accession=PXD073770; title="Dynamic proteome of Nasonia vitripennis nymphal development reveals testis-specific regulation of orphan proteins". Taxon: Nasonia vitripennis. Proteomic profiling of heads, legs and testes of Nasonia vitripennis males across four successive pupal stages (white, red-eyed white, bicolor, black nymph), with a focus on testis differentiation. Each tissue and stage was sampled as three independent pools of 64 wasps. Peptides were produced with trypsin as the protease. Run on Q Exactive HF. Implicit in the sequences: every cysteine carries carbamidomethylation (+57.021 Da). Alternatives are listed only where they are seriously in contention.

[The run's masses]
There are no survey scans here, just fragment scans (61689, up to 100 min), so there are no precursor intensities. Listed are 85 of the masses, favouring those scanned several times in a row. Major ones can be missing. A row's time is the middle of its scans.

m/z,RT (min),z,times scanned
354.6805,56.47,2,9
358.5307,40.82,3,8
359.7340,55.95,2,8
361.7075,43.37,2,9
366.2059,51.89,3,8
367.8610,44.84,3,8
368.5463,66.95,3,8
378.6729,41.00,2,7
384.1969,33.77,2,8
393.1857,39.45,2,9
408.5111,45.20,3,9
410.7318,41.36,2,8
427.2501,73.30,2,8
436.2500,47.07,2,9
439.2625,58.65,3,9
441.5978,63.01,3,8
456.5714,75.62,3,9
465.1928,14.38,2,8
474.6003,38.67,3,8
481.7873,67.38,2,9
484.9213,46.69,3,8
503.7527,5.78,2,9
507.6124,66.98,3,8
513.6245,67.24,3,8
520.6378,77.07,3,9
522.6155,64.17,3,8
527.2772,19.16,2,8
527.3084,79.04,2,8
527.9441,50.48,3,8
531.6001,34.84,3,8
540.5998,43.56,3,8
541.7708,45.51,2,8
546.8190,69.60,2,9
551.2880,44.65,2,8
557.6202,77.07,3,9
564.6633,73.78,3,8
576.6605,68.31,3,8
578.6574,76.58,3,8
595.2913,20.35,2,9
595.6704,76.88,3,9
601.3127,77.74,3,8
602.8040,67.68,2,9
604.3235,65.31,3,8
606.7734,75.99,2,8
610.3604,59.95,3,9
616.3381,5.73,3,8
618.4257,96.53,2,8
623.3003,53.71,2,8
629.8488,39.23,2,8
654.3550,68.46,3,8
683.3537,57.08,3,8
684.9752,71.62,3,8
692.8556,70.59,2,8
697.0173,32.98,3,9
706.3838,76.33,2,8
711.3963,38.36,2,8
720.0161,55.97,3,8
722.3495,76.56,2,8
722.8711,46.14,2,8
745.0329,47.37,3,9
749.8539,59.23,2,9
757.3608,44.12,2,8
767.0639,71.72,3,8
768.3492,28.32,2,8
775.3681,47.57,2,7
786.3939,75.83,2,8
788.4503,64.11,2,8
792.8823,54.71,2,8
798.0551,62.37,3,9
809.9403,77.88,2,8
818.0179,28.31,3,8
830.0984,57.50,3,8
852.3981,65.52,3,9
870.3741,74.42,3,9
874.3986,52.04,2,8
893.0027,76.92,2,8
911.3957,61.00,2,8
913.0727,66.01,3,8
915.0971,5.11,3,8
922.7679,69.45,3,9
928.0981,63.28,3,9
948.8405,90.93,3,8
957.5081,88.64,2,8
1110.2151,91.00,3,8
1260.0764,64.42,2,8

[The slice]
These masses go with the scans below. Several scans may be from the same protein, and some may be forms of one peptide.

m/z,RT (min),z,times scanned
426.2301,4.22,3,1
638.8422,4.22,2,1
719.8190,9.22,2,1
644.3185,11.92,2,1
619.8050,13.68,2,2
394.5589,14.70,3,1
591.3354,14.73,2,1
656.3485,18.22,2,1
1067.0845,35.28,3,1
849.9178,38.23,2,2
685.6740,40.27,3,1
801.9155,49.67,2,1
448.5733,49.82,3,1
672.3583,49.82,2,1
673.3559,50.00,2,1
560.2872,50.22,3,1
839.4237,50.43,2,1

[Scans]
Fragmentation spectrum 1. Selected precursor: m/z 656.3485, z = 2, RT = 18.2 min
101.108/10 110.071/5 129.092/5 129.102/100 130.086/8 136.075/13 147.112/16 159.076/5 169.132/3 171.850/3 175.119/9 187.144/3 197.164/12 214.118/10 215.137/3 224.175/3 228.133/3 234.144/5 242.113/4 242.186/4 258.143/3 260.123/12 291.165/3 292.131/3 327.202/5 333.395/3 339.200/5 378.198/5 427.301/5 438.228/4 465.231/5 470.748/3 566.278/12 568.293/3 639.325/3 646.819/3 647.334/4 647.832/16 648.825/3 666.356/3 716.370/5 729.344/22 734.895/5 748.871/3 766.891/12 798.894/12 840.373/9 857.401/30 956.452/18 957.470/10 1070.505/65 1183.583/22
Ions assigned: 147.112: y1, 234.144: y2, 291.165: y3, 378.198: y4, 465.231: y5, 566.278: y6, 729.344: y7, 857.401: y8, 956.452: y9, 1070.505: y10, 1183.583: y11, 242.186: b2, 129.102: y1-H2O, 130.086: y1-NH3, 840.373: y8-NH3, 224.175: b2-H2O, 339.200: b3-NH3, 101.108: a1, 647.334: precursor-H2O++, 647.832: precursor-NH3++, 214.118: int. NV, 228.133: int. IN, 292.131: int. QY, 327.202: int. INV, 136.075: immonium Y
What it could be:
  KINVQYTSSGSK, 99%

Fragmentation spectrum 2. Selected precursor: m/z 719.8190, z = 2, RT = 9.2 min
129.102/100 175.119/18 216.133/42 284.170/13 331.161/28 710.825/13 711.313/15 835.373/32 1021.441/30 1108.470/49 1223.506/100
Ions assigned: 175.119: y1, 835.373: y7, 1021.441: y9, 1108.470: y10, 1223.506: y11, 216.133: b2, 331.161: b3, 711.313: precursor-NH3++
What it could be:
  SKDSGEEESEVSR, 90%

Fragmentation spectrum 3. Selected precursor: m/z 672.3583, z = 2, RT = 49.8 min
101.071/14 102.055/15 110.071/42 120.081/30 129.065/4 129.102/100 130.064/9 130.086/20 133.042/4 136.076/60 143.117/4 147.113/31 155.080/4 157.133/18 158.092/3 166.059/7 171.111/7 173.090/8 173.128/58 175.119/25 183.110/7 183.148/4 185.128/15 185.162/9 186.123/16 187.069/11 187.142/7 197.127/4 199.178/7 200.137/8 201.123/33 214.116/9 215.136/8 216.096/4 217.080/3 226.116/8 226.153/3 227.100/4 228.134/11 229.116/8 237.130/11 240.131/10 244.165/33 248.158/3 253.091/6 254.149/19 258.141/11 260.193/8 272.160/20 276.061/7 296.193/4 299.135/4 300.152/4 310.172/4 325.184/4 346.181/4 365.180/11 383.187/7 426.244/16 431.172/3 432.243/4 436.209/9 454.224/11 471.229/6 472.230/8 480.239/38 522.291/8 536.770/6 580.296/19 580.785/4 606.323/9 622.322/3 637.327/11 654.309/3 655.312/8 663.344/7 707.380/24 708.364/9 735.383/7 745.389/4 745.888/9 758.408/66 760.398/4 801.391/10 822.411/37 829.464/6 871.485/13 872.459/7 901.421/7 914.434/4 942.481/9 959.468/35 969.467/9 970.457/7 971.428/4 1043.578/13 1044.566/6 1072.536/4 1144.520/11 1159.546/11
Ions assigned: 175.119: y1, 346.181: y3, 707.380: y6, 822.411: y7, 959.468: y8, 480.239: y8++, 1072.536: y9, 536.770: y9++, 580.296: y10++, 185.128: b2, 272.160: b3, 637.327: b6, 158.092: y1-NH3, 471.229: y8-H2O++, 254.149: b3-H2O, 157.133: a2, 244.165: a3, 663.344: precursor-H2O++, 110.071: immonium H, 120.081: immonium F
What it could be:
  ALSLHDTFINGR, 99%

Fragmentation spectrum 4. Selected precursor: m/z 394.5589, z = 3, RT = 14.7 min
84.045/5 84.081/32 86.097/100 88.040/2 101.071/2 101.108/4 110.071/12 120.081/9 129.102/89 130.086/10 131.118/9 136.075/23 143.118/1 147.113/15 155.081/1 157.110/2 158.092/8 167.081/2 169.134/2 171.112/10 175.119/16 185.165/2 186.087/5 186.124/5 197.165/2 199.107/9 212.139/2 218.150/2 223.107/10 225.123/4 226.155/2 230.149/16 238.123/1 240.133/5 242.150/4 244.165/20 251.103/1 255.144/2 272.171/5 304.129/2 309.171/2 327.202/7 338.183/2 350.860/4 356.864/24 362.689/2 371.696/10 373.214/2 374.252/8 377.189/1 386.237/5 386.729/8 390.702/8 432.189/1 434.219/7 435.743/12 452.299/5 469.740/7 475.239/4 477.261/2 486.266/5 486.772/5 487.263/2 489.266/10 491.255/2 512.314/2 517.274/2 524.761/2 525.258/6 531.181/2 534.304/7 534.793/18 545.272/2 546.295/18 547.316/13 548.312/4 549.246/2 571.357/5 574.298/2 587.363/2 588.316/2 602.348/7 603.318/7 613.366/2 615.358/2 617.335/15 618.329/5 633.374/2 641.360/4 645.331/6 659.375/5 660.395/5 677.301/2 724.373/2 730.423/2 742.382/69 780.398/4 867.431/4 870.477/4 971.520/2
Ions assigned: 175.119: y1, 272.171: y2, 487.263: y4, 645.331: y6, 742.382: y7, 371.696: y7++, 870.477: y8, 435.743: y8++, 971.520: y9, 486.266: y9++, 534.793: y10++, 356.864: y10+++, 157.110: y1-H2O, 158.092: y1-NH3, 255.144: y2-NH3, 724.373: y7-H2O, 362.689: y7-H2O++, 477.261: y9-H2O++, 327.202: int. PTK, 84.081: immonium K-NH3, 86.097: immonium L/I, 101.108: immonium K, 486.772: y9++ iso1
What it could be:
  IPTKPGTNTPR, 99%
Probable co-eluting peptide: LQASYAGDKAR (3+, m/z 393.88): 242.150: b2, 374.252: y3, 546.295: y5, 617.335: y6, 780.398: y7, 867.431: y8

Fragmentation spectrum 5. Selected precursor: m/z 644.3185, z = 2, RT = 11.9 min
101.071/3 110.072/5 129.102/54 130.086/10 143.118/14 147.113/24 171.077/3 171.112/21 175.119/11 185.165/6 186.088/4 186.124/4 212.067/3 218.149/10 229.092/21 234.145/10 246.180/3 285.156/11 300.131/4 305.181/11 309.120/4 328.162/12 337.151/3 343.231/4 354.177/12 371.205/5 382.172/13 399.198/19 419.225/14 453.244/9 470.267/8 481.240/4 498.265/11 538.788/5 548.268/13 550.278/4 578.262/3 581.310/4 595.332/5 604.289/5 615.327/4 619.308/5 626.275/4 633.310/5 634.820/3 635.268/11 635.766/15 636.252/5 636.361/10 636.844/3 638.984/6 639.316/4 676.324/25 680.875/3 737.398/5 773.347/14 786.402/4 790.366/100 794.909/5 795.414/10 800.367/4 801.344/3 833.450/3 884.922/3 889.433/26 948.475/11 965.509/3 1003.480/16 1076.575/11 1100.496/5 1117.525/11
Ions assigned: 147.113: y1, 234.145: y2, 305.181: y3, 419.225: y4, 548.268: y5, 619.308: y6, 676.324: y7, 790.366: y8, 889.433: y9, 1003.480: y10, 1117.525: y11, 171.112: b2, 285.156: b3, 399.198: b4, 498.265: b5, 129.102: y1-H2O, 130.086: y1-NH3, 773.347: y8-NH3, 1100.496: y11-NH3, 382.172: b4-NH3, 481.240: b5-NH3, 143.118: a2, 371.205: a4, 186.088: int. AN, 229.092: int. NN, 300.131: int. ANN, 328.162: int. NNV
What it could be:
  VANNVNGAENASK, 99%

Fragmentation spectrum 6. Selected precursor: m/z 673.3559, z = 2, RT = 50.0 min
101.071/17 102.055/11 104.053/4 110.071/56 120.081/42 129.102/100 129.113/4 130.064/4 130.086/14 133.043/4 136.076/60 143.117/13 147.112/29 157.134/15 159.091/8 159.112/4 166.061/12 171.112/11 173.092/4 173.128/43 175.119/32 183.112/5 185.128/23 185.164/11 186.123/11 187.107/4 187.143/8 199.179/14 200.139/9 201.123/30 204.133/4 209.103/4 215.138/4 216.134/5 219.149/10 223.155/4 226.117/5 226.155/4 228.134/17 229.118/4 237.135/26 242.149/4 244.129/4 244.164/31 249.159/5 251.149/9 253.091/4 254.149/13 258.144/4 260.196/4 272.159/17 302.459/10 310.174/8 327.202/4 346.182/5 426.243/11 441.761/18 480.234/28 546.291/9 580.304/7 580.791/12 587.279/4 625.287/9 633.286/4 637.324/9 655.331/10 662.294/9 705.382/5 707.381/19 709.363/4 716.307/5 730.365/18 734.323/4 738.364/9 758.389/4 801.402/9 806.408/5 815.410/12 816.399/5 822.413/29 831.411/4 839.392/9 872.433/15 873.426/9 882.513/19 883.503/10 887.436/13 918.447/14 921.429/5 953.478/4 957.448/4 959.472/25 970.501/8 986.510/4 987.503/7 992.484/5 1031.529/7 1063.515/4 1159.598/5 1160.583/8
Ions assigned: 175.119: y1, 346.182: y3, 707.381: y6, 822.413: y7, 959.472: y8, 480.234: y8++, 1159.598: y10, 580.304: y10++, 185.128: b2, 272.159: b3, 637.324: b6, 738.364: b7, 254.149: b3-H2O, 157.134: a2, 244.164: a3, 110.071: immonium H, 120.081: immonium F, 129.113: immonium R
What it could be:
  ALSLHDTFINGR via the M+2 peak, 99%

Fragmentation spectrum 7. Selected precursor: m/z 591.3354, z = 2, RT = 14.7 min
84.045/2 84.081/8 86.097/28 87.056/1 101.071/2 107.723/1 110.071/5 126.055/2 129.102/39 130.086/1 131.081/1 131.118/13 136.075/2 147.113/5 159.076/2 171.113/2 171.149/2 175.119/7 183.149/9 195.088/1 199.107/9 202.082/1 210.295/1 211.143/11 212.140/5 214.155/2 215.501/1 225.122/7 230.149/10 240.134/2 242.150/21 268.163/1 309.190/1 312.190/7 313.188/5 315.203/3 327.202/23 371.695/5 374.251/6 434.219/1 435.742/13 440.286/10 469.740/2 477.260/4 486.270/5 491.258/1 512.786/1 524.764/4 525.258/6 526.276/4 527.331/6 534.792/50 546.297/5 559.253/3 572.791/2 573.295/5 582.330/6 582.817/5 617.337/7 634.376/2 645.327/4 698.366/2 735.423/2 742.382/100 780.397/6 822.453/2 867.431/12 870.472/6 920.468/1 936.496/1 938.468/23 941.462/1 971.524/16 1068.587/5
Same neutral mass as scan 4, at another charge and at about the same time. The peaks in common include that scan's y6, y7, y7++, y8, y8++, y9, y9++ and y10++.
Ions assigned: 175.119: y1, 645.327: y6, 742.382: y7, 371.695: y7++, 870.472: y8, 435.742: y8++, 971.524: y9, 486.270: y9++, 1068.587: y10, 534.792: y10++, 211.143: b2, 312.190: b3, 440.286: b4, 477.260: y9-H2O++, 526.276: y10-NH3++, 183.149: a2, 582.330: precursor-H2O++, 582.817: precursor-NH3++, 131.081: int. GT-CO, 159.076: int. GT, 171.113: int. PT-CO, 199.107: int. PT, 212.140: int. TK-H2O, 230.149: int. TK, 309.190: int. PTK-H2O, 327.202: int. PTK, 84.081: immonium K-NH3, 86.097: immonium L/I, 87.056: immonium N
What it could be:
  IPTKPGTNTPR, 99%

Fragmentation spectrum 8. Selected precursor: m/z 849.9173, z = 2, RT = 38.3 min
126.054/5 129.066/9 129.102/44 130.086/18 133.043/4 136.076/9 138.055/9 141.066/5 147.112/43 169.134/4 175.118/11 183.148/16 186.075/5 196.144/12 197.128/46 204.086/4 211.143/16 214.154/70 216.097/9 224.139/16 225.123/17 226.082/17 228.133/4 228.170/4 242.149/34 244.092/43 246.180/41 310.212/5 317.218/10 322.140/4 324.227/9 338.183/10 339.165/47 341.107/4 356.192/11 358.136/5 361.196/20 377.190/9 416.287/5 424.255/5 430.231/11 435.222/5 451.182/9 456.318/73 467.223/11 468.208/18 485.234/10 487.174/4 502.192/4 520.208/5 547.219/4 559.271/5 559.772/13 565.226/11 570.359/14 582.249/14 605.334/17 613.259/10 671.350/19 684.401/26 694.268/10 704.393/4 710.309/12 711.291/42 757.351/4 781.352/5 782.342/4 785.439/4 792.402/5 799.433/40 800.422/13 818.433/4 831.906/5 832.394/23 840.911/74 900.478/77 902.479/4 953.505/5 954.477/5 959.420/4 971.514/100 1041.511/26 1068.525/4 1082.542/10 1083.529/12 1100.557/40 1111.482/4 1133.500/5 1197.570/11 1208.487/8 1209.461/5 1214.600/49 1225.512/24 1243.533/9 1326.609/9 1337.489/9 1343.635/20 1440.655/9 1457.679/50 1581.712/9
Ions assigned: 147.112: y1, 246.180: y2, 456.318: y4, 570.359: y5, 684.401: y6, 799.433: y7, 900.478: y8, 971.514: y9, 1100.557: y10, 1214.600: y11, 1343.635: y12, 1457.679: y13, 242.149: b2, 356.192: b3, 485.234: b4, 129.102: y1-H2O, 130.086: y1-NH3, 228.170: y2-H2O, 953.505: y9-H2O, 954.477: y9-NH3, 1082.542: y10-H2O, 1083.529: y10-NH3, 1197.570: y11-NH3, 1326.609: y12-NH3, 1440.655: y13-NH3, 224.139: b2-H2O, 225.123: b2-NH3, 338.183: b3-H2O, 339.165: b3-NH3, 467.223: b4-H2O, 468.208: b4-NH3, 582.249: b5-NH3, 710.309: b6-H2O, 711.291: b6-NH3, 781.352: b7-H2O, 1225.512: b11-H2O, 214.154: a2, 840.911: precursor-H2O++, 183.148: int. PI-CO, 211.143: int. PI, 216.097: int. NE-CO, 226.082: int. NE-H2O, 228.133: int. LN, 244.092: int. NE, 310.212: int. PIV, 358.136: int. NEN, 424.255: int. NPIV, 487.174: int. NENE
What it could be:
  QLNENEATDNNPIVK, 99%

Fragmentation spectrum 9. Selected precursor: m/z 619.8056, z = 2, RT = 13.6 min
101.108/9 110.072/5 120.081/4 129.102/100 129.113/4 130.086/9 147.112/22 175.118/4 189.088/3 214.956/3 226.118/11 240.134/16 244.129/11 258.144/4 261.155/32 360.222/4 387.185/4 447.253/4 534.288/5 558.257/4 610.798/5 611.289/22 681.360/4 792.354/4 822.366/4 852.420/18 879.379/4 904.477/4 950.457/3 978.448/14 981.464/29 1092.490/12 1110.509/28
Ions assigned: 147.112: y1, 261.155: y2, 360.222: y3, 447.253: y4, 534.288: y5, 681.360: y6, 852.420: y8, 981.464: y9, 1110.509: y10, 258.144: b2, 387.185: b3, 558.257: b5, 792.354: b7, 879.379: b8, 978.448: b9, 1092.490: b10, 129.102: y1-H2O, 130.086: y1-NH3, 244.129: y2-NH3, 240.134: b2-H2O, 101.108: a1, 950.457: a9, 610.798: precursor-H2O++, 611.289: precursor-NH3++, 120.081: immonium F
What it could be:
  KEEGNFSSVNK, 99%

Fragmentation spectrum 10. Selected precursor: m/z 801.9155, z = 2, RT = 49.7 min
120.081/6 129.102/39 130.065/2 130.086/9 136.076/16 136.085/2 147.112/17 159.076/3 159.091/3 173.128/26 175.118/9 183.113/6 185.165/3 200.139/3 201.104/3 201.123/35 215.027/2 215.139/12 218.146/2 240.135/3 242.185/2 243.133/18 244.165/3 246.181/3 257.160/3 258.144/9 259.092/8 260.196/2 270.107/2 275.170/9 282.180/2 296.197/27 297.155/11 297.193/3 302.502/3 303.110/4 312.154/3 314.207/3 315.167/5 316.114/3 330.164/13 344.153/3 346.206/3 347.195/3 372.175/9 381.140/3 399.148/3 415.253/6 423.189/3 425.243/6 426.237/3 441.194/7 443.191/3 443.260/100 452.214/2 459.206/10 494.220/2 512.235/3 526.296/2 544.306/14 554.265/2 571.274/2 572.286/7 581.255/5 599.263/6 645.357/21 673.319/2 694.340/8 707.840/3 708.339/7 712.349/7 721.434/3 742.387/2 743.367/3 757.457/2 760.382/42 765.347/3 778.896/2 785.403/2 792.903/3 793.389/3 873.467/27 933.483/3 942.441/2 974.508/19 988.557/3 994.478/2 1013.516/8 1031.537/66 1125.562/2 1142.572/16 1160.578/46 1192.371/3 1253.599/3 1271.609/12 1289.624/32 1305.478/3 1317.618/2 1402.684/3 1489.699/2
Ions assigned: 147.112: y1, 275.170: y2, 346.206: y3, 443.260: y4, 544.306: y5, 645.357: y6, 760.382: y7, 873.467: y8, 974.508: y9, 1031.537: y10, 1289.624: y12, 1402.684: y13, 201.123: b2, 314.207: b3, 572.286: b5, 1160.578: b11, 129.102: y1-H2O, 130.086: y1-NH3, 257.160: y2-H2O, 258.144: y2-NH3, 426.237: y4-NH3, 526.296: y5-H2O, 743.367: y7-NH3, 372.175: y7-NH3++, 1013.516: y10-H2O, 1271.609: y12-H2O, 183.113: b2-H2O, 296.197: b3-H2O, 425.243: b4-H2O, 712.349: b7-H2O, 1142.572: b11-H2O, 173.128: a2, 792.903: precursor-H2O++, 793.389: precursor-NH3++, 159.076: int. GT, 215.139: int. TI, 243.133: int. IE, 259.092: int. EE, 297.155: int. PAQ, 312.154: int. SIE-H2O, 316.114: int. EEG, 330.164: int. SIE, 459.206: int. SIEE
What it could be:
  LSIEEGTIDTTPAQK, 99%

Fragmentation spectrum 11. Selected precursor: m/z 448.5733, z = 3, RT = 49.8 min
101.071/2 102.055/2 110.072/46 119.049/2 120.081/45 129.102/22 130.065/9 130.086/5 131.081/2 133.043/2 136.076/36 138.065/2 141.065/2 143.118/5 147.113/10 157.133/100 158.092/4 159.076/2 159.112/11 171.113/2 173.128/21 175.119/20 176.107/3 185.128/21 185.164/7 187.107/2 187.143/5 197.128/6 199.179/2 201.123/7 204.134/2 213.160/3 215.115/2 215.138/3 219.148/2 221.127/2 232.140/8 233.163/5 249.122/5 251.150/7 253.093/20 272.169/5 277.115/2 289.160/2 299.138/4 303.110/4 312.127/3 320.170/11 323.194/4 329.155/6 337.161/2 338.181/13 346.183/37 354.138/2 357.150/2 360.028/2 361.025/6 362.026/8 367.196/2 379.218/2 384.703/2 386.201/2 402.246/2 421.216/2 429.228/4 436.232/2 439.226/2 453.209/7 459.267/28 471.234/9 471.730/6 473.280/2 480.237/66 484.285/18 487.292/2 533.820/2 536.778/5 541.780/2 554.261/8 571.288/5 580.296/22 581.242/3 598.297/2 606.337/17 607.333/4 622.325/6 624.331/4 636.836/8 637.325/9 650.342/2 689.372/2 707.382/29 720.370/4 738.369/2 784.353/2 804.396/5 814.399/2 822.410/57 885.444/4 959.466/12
The same neutral mass as scan 3, in a different charge state and at about the same time. The peaks in common include that scan's y1, y3, y6, y7, y8, y8++, y9++ and y10++.
Ions assigned: 175.119: y1, 232.140: y2, 346.183: y3, 459.267: y4, 606.337: y5, 707.382: y6, 822.410: y7, 959.466: y8, 480.237: y8++, 536.778: y9++, 580.296: y10++, 636.836: y11++, 185.128: b2, 637.325: b6, 738.369: b7, 885.444: b8, 158.092: y1-NH3, 215.115: y2-NH3, 329.155: y3-NH3, 689.372: y6-H2O, 804.396: y7-H2O, 471.234: y8-H2O++, 571.288: y10-H2O++, 720.370: b7-H2O, 157.133: a2, 173.128: int. LS-CO, 201.123: int. LS, 221.127: int. TF-CO, 249.122: int. TF, 251.150: int. LH, 253.093: int. HD, 320.170: int. SLH-H2O, 338.181: int. SLH, 354.138: int. HDT, 453.209: int. SLHD, 110.072: immonium H, 120.081: immonium F
What it could be:
  ALSLHDTFINGR, 99%

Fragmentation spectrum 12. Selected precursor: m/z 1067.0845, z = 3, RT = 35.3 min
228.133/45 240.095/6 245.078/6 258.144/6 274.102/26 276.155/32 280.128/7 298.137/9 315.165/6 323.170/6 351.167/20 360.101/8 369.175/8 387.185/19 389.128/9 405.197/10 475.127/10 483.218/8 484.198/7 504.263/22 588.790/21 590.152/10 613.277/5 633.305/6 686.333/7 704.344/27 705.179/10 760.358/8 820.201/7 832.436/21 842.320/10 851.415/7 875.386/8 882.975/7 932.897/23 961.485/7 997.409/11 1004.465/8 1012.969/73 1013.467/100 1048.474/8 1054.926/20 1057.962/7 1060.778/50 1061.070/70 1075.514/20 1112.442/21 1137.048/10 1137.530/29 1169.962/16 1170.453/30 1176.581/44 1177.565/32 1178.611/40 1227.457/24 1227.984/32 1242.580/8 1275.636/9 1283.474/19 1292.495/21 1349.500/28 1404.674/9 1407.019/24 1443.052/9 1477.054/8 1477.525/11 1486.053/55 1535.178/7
Ions assigned: 276.155: y2, 405.197: y3, 504.263: y4, 633.305: y5, 704.344: y6, 832.436: y7, 961.485: y8, 1075.514: y9, 1176.581: y10, 588.790: y10++, 1275.636: y11, 1404.674: y12, 760.358: y13++, 875.386: y15++, 932.897: y16++, 997.409: y17++, 1054.926: y18++, 1112.442: y19++, 1169.962: y20++, 1227.457: y21++, 1349.500: y23++, 1407.019: y24++, 1486.053: y26++, 228.133: b2, 315.165: b3, 1283.474: b23++, 258.144: y2-H2O, 387.185: y3-H2O, 686.333: y6-H2O, 1477.054: y26-H2O++, 1477.525: y26-NH3++, 298.137: b3-NH3, 369.175: b4-NH3, 483.218: b5-H2O, 484.198: b5-NH3, 842.320: b8-H2O, 1061.070: precursor-NH3+++, 245.078: int. DE, 274.102: int. SAD, 360.101: int. DDE, 389.128: int. SADD, 475.127: int. DDED, 1170.453: y20++ iso1
What it could be:
  QVSADDEDDDDEDDDDEVTNEKAEVEEK via the M+1 peak, 99%

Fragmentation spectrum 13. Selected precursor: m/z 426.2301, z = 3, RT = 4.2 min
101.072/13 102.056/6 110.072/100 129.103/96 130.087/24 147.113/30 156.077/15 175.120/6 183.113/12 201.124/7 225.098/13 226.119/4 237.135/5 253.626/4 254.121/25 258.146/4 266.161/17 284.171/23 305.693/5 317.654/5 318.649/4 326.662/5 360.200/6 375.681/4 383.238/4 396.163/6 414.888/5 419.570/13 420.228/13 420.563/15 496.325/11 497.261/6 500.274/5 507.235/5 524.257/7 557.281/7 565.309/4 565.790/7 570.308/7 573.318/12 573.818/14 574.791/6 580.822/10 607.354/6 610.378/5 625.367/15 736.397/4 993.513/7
Ions assigned: 147.113: y1, 284.171: y2, 383.238: y3, 496.325: y4, 625.367: y5, 570.308: y10++, 225.098: b2, 396.163: b4, 524.257: b5, 326.662: b6++, 993.513: b9, 497.261: b9++, 565.790: b10++, 129.103: y1-H2O, 130.087: y1-NH3, 266.161: y2-H2O, 607.354: y5-H2O, 736.397: y6-NH3, 507.235: b5-NH3, 253.626: b5-H2O++, 317.654: b6-H2O++, 557.281: b10-NH3++, 254.121: a3, 420.228: precursor-H2O+++, 237.135: int. VH, 101.072: immonium Q, 102.056: immonium E, 110.072: immonium H, 420.563: precursor-H2O+++ iso1
What it could be:
  HSGNKQEIVHK, 99%

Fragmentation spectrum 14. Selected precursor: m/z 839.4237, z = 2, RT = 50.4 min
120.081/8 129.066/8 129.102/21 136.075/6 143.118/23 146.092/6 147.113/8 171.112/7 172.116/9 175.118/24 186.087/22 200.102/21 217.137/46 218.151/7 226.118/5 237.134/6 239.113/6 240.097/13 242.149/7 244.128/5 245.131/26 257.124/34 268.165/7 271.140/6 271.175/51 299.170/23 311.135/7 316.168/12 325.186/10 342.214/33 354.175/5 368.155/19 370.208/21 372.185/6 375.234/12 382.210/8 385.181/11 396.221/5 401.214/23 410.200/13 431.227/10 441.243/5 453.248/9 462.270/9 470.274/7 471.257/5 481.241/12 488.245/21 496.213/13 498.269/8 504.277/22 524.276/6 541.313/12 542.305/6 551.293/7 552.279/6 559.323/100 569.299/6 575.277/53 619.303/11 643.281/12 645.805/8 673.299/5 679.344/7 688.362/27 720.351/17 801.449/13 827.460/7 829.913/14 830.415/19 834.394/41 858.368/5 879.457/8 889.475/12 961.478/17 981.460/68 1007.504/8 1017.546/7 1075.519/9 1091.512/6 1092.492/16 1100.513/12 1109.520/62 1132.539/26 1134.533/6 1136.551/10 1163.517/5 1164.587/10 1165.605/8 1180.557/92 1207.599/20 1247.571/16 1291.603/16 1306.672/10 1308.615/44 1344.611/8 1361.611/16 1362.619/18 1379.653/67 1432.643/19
Ions assigned: 175.118: y1, 679.344: y5, 879.457: y7, 1007.504: y8, 1136.551: y9, 1207.599: y10, 1306.672: y11, 244.128: b2, 372.185: b3, 471.257: b4, 431.227: y7-H2O++, 226.118: b2-H2O, 354.175: b3-H2O, 453.248: b4-H2O, 524.276: b5-H2O, 830.415: precursor-H2O++, 120.081: immonium F
What it could be:
  DKQVAEQSLFIEDR, 90%
Probable co-eluting peptide: QQQQFQSSGVPPFAK (2+, m/z 838.92): 147.113: y1, 218.151: y2, 257.124: b2, 385.181: b3, 462.270: y4, 559.323: y5, 889.475: y9

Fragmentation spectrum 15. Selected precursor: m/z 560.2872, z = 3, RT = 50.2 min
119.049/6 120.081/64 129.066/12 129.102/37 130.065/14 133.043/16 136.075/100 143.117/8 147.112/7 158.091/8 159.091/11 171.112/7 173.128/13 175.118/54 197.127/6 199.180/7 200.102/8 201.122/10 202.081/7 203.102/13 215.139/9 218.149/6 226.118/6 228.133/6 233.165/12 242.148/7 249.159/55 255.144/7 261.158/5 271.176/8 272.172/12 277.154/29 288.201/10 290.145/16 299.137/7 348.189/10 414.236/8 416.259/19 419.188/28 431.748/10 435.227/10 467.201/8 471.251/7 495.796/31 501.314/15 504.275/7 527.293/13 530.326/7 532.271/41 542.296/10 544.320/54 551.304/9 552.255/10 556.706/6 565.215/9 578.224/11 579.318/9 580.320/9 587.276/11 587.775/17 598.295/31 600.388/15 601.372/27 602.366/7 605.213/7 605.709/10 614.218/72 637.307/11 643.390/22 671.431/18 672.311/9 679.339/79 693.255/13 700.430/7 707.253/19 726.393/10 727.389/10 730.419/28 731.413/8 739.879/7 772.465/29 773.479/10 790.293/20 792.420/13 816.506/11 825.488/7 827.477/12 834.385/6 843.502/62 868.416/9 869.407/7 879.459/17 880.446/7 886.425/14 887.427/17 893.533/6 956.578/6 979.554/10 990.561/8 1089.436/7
Ions assigned: 175.118: y1, 290.145: y2, 419.188: y3, 532.271: y4, 679.339: y5, 792.420: y6, 879.459: y7, 471.251: b4, 542.296: b5, 886.425: b8, 158.091: y1-NH3, 226.118: b2-H2O, 868.416: b8-H2O, 348.189: int. SLF, 120.081: immonium F, 887.427: b8 iso1
What it could be:
  DKQVAEQSLFIEDR via the M+1 peak, 99%

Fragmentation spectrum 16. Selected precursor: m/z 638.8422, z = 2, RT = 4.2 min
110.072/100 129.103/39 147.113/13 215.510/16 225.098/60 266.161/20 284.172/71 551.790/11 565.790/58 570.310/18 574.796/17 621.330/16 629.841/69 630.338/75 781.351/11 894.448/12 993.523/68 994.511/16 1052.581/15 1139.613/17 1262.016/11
Same neutral mass as scan 13, in a different charge state and at about the same time. Recurring here: that scan's b2, b9, b10++, y1, y2 and y10++.
Ions assigned: 147.113: y1, 284.172: y2, 1052.581: y9, 1139.613: y10, 570.310: y10++, 225.098: b2, 781.351: b7, 894.448: b8, 993.523: b9, 565.790: b10++, 129.103: y1-H2O, 266.161: y2-H2O, 629.841: precursor-H2O++, 110.072: immonium H, 630.338: precursor-H2O++ iso1
What it could be:
  HSGNKQEIVHK, 99%

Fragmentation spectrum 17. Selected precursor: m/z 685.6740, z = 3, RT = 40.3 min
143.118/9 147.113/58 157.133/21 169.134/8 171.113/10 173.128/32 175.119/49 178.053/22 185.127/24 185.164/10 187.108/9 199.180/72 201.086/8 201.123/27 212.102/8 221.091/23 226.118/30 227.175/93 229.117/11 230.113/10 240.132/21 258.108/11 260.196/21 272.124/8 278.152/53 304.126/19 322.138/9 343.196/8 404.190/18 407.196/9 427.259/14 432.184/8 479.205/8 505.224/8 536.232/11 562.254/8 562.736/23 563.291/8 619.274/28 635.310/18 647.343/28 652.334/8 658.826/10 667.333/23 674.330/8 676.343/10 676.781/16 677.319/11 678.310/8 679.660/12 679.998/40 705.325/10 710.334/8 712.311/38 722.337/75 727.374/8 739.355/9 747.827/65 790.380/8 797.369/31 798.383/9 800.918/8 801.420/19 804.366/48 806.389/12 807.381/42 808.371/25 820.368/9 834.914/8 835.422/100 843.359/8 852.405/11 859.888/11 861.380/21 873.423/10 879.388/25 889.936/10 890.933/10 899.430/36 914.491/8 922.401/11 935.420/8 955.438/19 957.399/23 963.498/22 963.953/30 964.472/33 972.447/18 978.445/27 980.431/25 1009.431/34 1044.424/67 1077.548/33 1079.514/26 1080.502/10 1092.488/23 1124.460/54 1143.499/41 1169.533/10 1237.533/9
Against scan 9, this peptide measures about 816.40 Da heavier. Recurring here: scan 9's b8, b9, b10 and y1. Shifted by that mass: scan 9's y2 to 1077.548 (y9 here).
Ions assigned: 147.113: y1, 278.152: y2, 407.196: y3, 536.232: y4, 635.310: y5, 722.337: y6, 835.422: y7, 1077.548: y9, 834.914: y15++, 899.430: y16++, 963.953: y17++, 705.325: b6, 879.388: b8, 978.445: b9, 1092.488: b10, 667.333: b12++, 890.933: y16-NH3++, 955.438: y17-NH3++, 240.132: b2-H2O, 861.380: b8-H2O, 658.826: b12-NH3++, 677.319: a6, 679.660: precursor-H2O+++, 679.998: precursor-NH3+++
What it could be:
  KEEGNFSSVNKLSVEEMK, 99%
Probable co-eluting peptide: YGTQLAADIDSDCGGETKR (3+, m/z 686.31): 175.119: y1, 221.091: b2, 322.138: b3, 647.343: y6, 922.401: y8, 1009.431: y9, 1124.460: y10

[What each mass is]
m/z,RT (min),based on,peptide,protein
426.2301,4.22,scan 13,HSGNKQEIVHK,RRM domain-containing protein (A0A7M7H1Y0)
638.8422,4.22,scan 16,HSGNKQEIVHK,RRM domain-containing protein (A0A7M7H1Y0)
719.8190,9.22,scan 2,SKDSGEEESEVSR,RRM domain-containing protein (A0A7M7H1Y0)
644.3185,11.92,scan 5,VANNVNGAENASK,RRM domain-containing protein (A0A7M7H1Y0)
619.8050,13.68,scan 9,KEEGNFSSVNK,RRM domain-containing protein (A0A7M7H1Y0)
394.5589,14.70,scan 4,IPTKPGTNTPR,RRM domain-containing protein (A0A7M7H1Y0)
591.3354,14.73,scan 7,IPTKPGTNTPR,RRM domain-containing protein (A0A7M7H1Y0)
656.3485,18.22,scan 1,KINVQYTSSGSK,RRM domain-containing protein (A0A7M7H1Y0)
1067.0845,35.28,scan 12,QVSADDEDDDDEDDDDEVTNEKAEVEEK via the M+1 peak,RRM domain-containing protein (A0A7M7H1Y0)
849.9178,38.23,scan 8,QLNENEATDNNPIVK,RRM domain-containing protein (A0A7M7H1Y0)
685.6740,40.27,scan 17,KEEGNFSSVNKLSVEEMK,RRM domain-containing protein (A0A7M7H1Y0)
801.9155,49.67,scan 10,LSIEEGTIDTTPAQK,RRM domain-containing protein (A0A7M7H1Y0)
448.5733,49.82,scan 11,ALSLHDTFINGR,RRM domain-containing protein (A0A7M7H1Y0)
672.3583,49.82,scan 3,ALSLHDTFINGR,RRM domain-containing protein (A0A7M7H1Y0)
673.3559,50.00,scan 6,ALSLHDTFINGR via the M+2 peak,RRM domain-containing protein (A0A7M7H1Y0)
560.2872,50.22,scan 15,DKQVAEQSLFIEDR via the M+1 peak,RRM domain-containing protein (A0A7M7H1Y0)
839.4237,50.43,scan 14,DKQVAEQSLFIEDR,RRM domain-containing protein (A0A7M7H1Y0)

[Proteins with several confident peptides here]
- Scans 1, 2, 3, 4, 5, 6, 7, 8, 9, 10, 11, 12, 13, 14, 15, 16 and 17: 12 peptides of RRM domain-containing protein (A0A7M7H1Y0). These scans cover residues 9-23, 56-68, 136-153, 180-194, 248-261, 274-286, 377-404, 476-486 and 502-536 of its 573 residues.